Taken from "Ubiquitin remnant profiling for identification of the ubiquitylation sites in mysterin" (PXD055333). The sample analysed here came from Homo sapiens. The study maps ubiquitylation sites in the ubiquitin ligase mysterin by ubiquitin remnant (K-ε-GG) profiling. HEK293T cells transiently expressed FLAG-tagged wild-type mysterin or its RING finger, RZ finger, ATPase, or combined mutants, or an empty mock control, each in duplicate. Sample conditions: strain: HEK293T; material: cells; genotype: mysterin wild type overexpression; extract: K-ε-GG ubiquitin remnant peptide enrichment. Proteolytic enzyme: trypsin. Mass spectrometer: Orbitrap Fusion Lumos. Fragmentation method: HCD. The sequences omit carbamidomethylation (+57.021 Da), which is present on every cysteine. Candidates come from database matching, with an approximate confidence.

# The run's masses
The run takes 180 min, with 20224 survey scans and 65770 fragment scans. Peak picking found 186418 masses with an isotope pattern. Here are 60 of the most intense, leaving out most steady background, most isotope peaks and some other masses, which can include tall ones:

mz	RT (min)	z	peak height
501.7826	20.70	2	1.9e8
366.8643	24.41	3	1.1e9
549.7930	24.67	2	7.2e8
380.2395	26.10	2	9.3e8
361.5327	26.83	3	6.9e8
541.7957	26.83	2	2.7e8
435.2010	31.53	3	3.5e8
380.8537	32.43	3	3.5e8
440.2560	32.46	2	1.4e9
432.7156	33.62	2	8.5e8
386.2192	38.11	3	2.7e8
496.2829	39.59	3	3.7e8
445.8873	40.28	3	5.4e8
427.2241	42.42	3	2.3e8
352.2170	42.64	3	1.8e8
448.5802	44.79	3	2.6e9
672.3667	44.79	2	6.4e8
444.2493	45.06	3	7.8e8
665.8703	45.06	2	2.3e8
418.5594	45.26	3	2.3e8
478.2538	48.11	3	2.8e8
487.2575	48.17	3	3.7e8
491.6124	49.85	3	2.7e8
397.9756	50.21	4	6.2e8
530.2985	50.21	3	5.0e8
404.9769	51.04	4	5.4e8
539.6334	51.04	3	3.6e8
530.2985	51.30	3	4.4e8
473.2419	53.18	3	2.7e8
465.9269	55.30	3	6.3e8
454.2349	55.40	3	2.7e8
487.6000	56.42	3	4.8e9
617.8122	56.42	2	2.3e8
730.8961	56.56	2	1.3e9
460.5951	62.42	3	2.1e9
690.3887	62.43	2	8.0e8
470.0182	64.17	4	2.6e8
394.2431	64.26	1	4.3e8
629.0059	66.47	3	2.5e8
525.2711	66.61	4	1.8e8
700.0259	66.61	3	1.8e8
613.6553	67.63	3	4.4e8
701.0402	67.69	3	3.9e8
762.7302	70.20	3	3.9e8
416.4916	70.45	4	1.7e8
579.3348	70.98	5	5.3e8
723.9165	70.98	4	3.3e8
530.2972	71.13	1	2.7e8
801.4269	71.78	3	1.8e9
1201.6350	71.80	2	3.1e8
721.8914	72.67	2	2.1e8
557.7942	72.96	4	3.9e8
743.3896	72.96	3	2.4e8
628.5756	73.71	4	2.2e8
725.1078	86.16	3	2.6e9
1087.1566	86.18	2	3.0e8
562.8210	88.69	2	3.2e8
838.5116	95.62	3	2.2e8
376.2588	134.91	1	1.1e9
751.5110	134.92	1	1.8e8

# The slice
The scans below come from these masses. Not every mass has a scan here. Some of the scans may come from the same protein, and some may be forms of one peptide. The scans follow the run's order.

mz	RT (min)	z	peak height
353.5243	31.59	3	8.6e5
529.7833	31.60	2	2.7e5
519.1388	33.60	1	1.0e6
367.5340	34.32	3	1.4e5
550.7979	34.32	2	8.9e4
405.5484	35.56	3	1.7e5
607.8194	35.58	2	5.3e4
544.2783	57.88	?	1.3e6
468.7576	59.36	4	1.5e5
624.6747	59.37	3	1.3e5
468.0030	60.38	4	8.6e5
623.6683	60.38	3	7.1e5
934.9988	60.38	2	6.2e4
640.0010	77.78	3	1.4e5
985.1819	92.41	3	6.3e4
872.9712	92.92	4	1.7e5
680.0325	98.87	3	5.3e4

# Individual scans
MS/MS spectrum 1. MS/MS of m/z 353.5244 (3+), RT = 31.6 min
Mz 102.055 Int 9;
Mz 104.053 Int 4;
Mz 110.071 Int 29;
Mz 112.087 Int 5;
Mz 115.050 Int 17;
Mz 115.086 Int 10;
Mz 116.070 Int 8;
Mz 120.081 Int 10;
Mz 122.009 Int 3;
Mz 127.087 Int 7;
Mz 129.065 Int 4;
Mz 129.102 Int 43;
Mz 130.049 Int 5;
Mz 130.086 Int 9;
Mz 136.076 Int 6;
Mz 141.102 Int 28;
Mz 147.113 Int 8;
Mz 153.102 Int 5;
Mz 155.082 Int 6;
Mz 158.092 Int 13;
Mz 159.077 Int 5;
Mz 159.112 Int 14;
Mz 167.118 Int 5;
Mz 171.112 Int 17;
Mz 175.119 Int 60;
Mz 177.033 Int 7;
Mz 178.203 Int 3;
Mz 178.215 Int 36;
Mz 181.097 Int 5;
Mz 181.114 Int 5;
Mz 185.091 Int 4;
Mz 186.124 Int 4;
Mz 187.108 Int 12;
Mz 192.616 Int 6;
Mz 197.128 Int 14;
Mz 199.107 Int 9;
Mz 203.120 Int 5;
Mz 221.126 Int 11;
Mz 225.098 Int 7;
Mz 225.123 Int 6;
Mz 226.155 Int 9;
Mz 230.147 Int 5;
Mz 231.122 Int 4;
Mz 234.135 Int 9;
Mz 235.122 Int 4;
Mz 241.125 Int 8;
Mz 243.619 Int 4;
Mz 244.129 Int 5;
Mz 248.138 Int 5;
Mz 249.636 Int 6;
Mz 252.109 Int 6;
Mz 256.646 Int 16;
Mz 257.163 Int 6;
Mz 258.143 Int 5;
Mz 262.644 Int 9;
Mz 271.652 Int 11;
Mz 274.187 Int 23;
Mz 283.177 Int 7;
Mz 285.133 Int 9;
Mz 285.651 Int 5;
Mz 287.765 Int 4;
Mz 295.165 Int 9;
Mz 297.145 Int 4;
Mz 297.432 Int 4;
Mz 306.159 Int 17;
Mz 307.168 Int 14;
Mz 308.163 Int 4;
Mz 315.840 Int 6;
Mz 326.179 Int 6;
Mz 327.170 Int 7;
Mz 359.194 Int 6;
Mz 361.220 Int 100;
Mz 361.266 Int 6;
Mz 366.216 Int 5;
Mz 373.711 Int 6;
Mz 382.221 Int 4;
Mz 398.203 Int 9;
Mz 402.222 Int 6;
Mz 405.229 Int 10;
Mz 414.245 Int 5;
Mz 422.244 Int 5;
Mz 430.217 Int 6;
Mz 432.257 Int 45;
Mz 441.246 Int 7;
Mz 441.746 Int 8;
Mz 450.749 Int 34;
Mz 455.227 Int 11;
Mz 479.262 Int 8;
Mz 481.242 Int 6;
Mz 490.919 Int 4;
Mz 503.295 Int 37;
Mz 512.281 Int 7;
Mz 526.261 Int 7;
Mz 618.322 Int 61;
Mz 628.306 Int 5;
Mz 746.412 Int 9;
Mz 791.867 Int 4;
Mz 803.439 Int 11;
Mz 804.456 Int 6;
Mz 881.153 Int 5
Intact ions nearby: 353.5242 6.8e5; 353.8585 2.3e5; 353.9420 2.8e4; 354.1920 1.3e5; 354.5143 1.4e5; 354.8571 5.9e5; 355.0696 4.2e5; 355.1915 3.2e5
Plausible peptides:
1. TPK(gg)DAASVR (prob. 99%)
Protein: Ran-binding protein 9 (RANBP9, Q96S59)
Matched peaks: {"y1": 175.119, "y2": 274.187, "y3": 361.220, "y3^2": 181.114, "y4": 432.257, "y5": 503.295, "y6": 618.322, "y8^2": 479.262, "b2": 199.107, "b3": 441.246, "b3^2": 221.126, "y1-NH3": 158.092, "y2-NH3": 257.163, "y4-H2O": 414.245, "b2-H2O": 181.097, "a2": 171.112, "int. ASV": 258.143, "int. PK(gg)D": 455.227, "int. PK(gg)DA": 526.261, "immonium R-NH3": 112.087}

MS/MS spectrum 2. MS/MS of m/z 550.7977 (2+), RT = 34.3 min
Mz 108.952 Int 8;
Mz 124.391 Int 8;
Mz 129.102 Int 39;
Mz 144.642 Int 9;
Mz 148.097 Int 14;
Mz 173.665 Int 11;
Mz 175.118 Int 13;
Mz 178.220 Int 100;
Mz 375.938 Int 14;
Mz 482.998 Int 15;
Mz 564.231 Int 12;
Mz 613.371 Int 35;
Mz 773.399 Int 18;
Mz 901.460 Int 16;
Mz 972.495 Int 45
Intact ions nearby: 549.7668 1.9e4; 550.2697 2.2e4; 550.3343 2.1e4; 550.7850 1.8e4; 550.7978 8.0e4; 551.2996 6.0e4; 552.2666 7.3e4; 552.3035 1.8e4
Plausible peptides:
1. KAQCPIVER (prob. 99%)
Protein: Small ribosomal subunit protein uS7 (RPS5, P46782)
Matched peaks: {"y1": 175.118, "y5": 613.371, "y6": 773.399, "y7": 901.460, "y8": 972.495}

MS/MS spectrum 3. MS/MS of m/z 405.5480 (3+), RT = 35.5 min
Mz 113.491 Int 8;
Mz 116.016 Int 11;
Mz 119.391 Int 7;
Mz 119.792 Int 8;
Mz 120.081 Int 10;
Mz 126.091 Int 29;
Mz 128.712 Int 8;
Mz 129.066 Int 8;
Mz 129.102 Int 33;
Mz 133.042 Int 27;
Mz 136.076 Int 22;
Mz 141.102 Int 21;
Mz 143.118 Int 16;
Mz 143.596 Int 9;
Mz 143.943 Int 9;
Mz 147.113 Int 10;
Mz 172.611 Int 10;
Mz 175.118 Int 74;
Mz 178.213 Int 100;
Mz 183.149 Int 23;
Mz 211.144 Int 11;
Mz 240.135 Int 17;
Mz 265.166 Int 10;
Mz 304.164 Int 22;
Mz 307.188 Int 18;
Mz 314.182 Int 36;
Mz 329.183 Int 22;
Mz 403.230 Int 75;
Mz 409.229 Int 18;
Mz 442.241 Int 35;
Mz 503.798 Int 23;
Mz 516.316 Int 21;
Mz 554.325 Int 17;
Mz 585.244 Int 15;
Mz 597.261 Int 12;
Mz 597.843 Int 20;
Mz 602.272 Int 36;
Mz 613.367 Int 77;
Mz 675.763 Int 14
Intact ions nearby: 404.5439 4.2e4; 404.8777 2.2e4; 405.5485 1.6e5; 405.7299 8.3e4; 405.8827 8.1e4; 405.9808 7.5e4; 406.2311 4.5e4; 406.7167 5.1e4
Plausible peptides:
1. K(gg)AQCPIVER (prob. 99%)
Protein: Small ribosomal subunit protein uS7 (RPS5, P46782)
Matched peaks: {"y1": 175.118, "y2": 304.164, "y3": 403.230, "y4": 516.316, "y5": 613.367, "y5^2": 307.188, "b2": 314.182, "b3": 442.241, "b4": 602.272, "b4-NH3": 585.244, "int. PI-CO": 183.149, "int. PI": 211.144, "immonium C(cam)": 133.042}

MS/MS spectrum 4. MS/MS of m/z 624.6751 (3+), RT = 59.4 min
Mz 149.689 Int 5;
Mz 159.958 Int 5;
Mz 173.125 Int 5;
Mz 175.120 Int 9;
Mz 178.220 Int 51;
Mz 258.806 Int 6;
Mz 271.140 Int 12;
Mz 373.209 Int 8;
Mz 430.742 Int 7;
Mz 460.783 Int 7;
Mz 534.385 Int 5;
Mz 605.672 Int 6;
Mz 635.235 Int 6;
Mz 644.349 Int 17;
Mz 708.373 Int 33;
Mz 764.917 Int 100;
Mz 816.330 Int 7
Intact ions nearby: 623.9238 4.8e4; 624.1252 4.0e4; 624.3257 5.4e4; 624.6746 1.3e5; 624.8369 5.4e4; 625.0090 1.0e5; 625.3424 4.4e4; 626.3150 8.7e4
Plausible peptides:
1. TK(gg)IQAQIDRFPIGDR (prob. 90%)
Protein: Ran-binding protein 9 (RANBP9, Q96S59)
Matched peaks: {"y1": 175.120, "y7^2": 430.742, "y11^2": 644.349, "y12^2": 708.373, "y13^2": 764.917}

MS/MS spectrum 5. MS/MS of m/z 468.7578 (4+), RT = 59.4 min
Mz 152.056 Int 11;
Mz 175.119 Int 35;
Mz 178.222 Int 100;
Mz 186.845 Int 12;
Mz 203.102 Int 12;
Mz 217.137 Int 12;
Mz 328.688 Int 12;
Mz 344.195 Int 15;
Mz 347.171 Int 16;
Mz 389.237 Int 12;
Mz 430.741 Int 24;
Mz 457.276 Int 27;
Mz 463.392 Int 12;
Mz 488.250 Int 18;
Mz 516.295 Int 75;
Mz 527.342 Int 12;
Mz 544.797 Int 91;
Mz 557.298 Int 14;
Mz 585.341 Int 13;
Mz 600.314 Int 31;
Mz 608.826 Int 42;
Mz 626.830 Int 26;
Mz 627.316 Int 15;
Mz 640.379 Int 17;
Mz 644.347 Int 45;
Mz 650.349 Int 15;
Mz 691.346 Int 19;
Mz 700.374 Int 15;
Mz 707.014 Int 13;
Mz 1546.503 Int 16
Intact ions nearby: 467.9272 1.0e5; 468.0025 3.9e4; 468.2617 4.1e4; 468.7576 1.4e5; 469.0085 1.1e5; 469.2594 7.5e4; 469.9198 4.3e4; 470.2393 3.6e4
The same neutral mass as scan 4, in a different charge state and at about the same time. Recurring here: scan 4's y1, y7^2 and y11^2.
Plausible peptides:
1. TK(gg)IQAQIDRFPIGDR (prob. 99%)
Protein: Ran-binding protein 9 (RANBP9, Q96S59)
Matched peaks: {"y1": 175.119, "y3": 347.171, "y5": 557.298, "y7^2": 430.741, "y8^2": 488.250, "y9^2": 544.797, "y10^2": 608.826, "y11^2": 644.347, "b2": 344.195, "b3": 457.276, "b4": 585.341, "b5^2": 328.688, "y10-NH3^2": 600.314}

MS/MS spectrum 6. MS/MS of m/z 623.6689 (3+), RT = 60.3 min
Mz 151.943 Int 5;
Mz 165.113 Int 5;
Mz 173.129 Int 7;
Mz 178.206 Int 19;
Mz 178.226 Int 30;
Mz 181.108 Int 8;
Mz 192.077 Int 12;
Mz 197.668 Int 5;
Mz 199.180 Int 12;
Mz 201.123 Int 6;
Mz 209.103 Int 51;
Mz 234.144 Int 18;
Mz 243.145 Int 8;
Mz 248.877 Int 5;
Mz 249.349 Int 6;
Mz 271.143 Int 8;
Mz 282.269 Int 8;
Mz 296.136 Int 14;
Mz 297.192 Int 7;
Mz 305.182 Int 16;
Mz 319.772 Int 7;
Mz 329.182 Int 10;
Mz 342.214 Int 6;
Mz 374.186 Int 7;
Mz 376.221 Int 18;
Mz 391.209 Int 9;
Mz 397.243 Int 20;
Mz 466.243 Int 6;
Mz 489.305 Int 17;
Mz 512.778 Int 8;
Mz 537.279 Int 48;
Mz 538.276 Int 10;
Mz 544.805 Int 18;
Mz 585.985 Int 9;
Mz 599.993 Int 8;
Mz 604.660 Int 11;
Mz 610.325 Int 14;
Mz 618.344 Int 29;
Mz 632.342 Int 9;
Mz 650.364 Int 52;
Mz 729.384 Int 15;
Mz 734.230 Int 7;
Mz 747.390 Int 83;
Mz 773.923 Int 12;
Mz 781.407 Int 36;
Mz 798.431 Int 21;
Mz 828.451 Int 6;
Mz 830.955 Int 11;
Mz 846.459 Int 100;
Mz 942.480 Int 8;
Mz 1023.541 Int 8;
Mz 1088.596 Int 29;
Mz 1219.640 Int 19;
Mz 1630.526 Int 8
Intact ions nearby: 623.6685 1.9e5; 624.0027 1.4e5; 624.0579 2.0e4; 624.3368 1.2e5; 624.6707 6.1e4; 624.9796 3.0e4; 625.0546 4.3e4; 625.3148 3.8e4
Plausible peptides:
1. AHSIQIMK(gg)VEEIAASK (prob. 99%)
Protein: Large ribosomal subunit protein eL20 (RPL18A, Q02543)
Matched peaks: {"y2": 234.144, "y3": 305.182, "y4": 376.221, "y5": 489.305, "y6": 618.344, "y7": 747.390, "y8": 846.459, "y9": 1088.596, "y9^2": 544.805, "y10": 1219.640, "y10^2": 610.325, "y14^2": 830.955, "y15^3": 599.993, "b2": 209.103, "b3": 296.136, "b5": 537.279, "b6": 650.364, "b7": 781.407, "b7^2": 391.209, "b8": 1023.541, "y7-H2O": 729.384, "y8-H2O": 828.451, "a2": 181.108, "int. SI-CO": 173.129, "int. SI": 201.123, "int. SIQ": 329.182, "int. K(gg)V": 342.214, "int. MK(gg)": 374.186, "int. HSIQ": 466.243}

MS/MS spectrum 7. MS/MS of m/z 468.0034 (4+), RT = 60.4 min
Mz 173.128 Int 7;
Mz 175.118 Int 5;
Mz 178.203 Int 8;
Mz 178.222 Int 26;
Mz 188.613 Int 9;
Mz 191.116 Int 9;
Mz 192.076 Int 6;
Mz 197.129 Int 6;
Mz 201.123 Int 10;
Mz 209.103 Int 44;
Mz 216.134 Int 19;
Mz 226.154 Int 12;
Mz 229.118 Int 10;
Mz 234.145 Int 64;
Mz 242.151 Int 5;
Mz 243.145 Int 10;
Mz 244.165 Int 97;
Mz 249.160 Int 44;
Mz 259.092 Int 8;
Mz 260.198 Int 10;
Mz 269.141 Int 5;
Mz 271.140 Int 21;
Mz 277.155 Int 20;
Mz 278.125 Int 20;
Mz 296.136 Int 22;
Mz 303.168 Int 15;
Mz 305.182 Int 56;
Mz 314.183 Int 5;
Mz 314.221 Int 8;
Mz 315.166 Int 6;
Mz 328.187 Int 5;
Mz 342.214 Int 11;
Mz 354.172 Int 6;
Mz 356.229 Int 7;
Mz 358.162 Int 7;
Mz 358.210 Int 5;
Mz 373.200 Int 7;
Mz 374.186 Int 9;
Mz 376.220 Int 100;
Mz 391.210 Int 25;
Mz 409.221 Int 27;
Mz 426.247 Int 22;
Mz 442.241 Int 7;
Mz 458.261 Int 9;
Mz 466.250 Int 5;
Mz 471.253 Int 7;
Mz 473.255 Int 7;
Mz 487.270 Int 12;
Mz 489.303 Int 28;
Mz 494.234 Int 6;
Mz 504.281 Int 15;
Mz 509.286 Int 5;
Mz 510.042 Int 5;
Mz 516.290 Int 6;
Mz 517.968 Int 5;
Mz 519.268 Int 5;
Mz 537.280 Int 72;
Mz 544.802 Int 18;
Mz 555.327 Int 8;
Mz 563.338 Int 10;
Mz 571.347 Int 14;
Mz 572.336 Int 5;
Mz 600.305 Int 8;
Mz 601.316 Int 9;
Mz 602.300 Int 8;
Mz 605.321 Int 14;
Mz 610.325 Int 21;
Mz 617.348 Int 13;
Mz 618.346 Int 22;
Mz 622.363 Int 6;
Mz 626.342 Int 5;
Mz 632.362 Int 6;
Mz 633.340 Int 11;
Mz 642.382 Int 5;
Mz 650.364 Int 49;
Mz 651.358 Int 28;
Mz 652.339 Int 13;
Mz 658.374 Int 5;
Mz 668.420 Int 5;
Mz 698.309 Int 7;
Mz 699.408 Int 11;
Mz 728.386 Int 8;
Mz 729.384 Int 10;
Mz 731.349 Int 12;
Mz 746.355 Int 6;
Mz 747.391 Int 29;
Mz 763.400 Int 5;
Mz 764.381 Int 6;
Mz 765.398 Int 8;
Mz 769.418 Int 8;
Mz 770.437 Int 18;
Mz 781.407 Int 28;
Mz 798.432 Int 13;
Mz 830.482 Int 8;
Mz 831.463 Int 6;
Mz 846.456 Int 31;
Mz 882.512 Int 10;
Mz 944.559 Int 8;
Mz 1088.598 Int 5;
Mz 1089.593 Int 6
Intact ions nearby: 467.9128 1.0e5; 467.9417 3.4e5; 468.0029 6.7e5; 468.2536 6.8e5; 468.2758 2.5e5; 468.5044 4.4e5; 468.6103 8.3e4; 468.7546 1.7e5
Same neutral mass as scan 6, in a different charge state and at about the same time. Recurring here: scan 6's y4, y5, y6, y7, y8, y9, y9^2 and y10^2.
Plausible peptides:
1. AHSIQIMK(gg)VEEIAASK (prob. 99%)
Protein: Large ribosomal subunit protein eL20 (RPL18A, Q02543)
Matched peaks: {"y2": 234.145, "y3": 305.182, "y4": 376.220, "y4^2": 188.613, "y5": 489.303, "y6": 618.346, "y7": 747.391, "y8": 846.456, "y9": 1088.598, "y9^2": 544.802, "y10^2": 610.325, "b2": 209.103, "b3": 296.136, "b4": 409.221, "b5": 537.280, "b5^2": 269.141, "b6": 650.364, "b7": 781.407, "b7^2": 391.210, "y2-H2O": 216.134, "y4-H2O": 358.210, "y6-NH3": 601.316, "y7-H2O": 729.384, "b3-H2O": 278.125, "b5-H2O": 519.268, "b6-NH3": 633.340, "b7-H2O": 763.400, "b7-NH3": 764.381, "a5": 509.286, "int. SI-CO": 173.128, "int. SI": 201.123, "int. VE": 229.118, "int. IQ": 242.151, "int. EE": 259.092, "int. K(gg)V-CO": 314.221, "int. K(gg)V": 342.214, "int. VEE": 358.162, "int. MK(gg)": 374.186, "int. MK(gg)V": 473.255, "int. IMK(gg)": 487.270, "int. MK(gg)VE": 602.300, "y9+i": 1089.593}

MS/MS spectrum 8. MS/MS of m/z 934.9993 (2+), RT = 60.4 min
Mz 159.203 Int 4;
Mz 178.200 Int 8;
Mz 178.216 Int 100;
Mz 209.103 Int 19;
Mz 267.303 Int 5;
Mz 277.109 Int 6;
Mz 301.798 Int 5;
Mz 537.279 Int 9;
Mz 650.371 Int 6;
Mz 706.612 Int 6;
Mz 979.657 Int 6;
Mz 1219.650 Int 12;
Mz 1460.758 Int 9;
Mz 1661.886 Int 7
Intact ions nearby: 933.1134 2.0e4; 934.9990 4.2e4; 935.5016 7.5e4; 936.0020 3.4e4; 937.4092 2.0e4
Same neutral mass as scan 7, at another charge and at about the same time. The peaks in common include that scan's b2, b5 and b6.
Plausible peptides:
1. AHSIQIMK(gg)VEEIAASK (prob. 85%)
Protein: Large ribosomal subunit protein eL20 (RPL18A, Q02543)
Matched peaks: {"y10": 1219.650, "y12": 1460.758, "b2": 209.103, "b5": 537.279, "b6": 650.371}

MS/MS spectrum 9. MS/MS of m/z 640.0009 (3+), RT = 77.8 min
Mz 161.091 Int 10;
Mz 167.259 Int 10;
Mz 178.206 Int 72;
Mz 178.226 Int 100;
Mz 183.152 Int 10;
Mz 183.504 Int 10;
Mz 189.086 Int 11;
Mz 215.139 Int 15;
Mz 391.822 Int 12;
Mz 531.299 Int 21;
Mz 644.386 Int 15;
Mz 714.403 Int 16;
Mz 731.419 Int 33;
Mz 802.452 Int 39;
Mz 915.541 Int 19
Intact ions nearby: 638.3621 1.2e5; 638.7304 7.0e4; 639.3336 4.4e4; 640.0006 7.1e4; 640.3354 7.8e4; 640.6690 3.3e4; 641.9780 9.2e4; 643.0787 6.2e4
Plausible peptides:
1. STDQTVLEELASIK(gg)NR (prob. 90%)
Protein: Ran-binding protein 9 (RANBP9, Q96S59)
Matched peaks: {"y3": 531.299, "y4": 644.386, "y5": 731.419, "y6": 802.452, "y7": 915.541, "b2": 189.086, "y5-NH3": 714.403, "a2": 161.091}

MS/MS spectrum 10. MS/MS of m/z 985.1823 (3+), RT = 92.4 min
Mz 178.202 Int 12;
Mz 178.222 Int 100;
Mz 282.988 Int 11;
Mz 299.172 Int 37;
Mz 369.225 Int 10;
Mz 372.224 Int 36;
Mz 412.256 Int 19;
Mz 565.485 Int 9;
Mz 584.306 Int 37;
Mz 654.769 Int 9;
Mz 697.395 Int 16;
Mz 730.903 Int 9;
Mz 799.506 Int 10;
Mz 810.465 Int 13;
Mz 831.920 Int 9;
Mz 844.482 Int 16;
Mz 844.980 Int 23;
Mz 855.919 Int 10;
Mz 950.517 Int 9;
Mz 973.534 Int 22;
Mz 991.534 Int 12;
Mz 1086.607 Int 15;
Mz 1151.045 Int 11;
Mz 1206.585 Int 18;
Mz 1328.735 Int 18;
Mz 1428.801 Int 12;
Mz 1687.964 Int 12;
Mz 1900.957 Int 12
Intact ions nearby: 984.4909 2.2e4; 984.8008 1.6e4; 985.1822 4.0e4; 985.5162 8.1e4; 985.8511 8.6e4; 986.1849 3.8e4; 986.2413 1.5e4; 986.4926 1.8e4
Plausible peptides:
1. GLQLLQDGNDPDPYVK(gg)IYLLPDPQK (prob. 90%)
Protein: Phosphatidylinositol 4-phosphate 3-kinase C2 domain-containing subunit beta (PIK3C2B, O00750)
Matched peaks: {"y3": 372.224, "y5": 584.306, "y6": 697.395, "y7": 810.465, "y8": 973.534, "y9": 1086.607, "y10": 1328.735, "y13": 1687.964, "y13^2": 844.482, "y15^2": 950.517, "b3": 299.172, "b4": 412.256, "y20-NH3^2": 1206.585, "y13^2+i": 844.980}

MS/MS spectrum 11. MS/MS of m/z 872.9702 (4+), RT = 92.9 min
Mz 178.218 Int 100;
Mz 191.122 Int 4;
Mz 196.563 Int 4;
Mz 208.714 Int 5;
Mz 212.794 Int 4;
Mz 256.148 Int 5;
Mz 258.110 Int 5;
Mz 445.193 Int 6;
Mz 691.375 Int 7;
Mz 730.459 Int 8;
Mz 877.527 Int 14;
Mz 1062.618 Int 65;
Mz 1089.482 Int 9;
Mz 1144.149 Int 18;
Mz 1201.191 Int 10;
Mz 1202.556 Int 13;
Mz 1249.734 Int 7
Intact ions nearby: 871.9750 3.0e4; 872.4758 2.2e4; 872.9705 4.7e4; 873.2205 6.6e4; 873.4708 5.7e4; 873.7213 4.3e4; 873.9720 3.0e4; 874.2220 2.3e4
Plausible peptides:
1. MGEAIETTQQLYPSLLERNPNLLFTLK(gg)VR (prob. 60%)
Protein: Ran-binding protein 9 (RANBP9, Q96S59), if the peptide is right
Matched peaks: {"y5": 730.459, "y6": 877.527, "y17^2": 1062.618, "y18^2": 1144.149, "b10": 1089.482, "b11": 1202.556, "int. GEA": 258.110}

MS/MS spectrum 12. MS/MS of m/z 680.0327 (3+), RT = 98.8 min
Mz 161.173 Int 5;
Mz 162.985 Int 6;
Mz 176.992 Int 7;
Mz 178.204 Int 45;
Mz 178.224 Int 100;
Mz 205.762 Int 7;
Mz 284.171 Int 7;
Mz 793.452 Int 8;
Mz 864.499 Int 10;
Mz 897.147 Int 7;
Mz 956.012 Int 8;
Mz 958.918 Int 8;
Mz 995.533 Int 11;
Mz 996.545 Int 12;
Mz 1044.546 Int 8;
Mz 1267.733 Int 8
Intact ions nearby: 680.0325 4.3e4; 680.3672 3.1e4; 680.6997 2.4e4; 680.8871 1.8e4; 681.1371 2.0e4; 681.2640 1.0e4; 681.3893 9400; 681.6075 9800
Plausible peptides:
1. GALDMLTK(gg)VMALELGPHK (prob. 60%)
Protein: L-xylulose reductase (DCXR, Q7Z4W1), if the peptide is right
Matched peaks: {"y2": 284.171, "y7": 793.452, "y8": 864.499, "y9": 995.533}

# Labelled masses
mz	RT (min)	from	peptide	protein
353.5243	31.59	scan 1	TPK(gg)DAASVR	RANBP9
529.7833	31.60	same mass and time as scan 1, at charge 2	TPK(gg)DAASVR	RANBP9
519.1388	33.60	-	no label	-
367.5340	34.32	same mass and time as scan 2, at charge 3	KAQCPIVER	RPS5
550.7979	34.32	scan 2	KAQCPIVER	RPS5
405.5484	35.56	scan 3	K(gg)AQCPIVER	RPS5
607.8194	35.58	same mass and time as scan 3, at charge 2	K(gg)AQCPIVER	RPS5
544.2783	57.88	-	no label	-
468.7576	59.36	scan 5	TK(gg)IQAQIDRFPIGDR	RANBP9
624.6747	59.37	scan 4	TK(gg)IQAQIDRFPIGDR	RANBP9
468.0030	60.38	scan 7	AHSIQIMK(gg)VEEIAASK	RPL18A
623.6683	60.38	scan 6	AHSIQIMK(gg)VEEIAASK	RPL18A
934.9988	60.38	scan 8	AHSIQIMK(gg)VEEIAASK	RPL18A
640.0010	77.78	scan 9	STDQTVLEELASIK(gg)NR	RANBP9
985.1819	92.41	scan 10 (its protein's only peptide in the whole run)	GLQLLQDGNDPDPYVK(gg)IYLLPDPQK	PIK3C2B (rests on one peptide)
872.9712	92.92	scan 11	MGEAIETTQQLYPSLLERNPNLLFTLK(gg)VR (uncertain)	RANBP9, if the peptide is right
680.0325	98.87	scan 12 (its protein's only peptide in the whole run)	GALDMLTK(gg)VMALELGPHK (uncertain)	DCXR, if the peptide is right (rests on one peptide)

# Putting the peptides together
- Scans 1, 4, 5 and 9: 3 peptides of Ran-binding protein 9 (RANBP9, Q96S59). These scans cover residues 195-203, 347-361 and 392-407 of its 729 residues. Scan 11 may belong here too.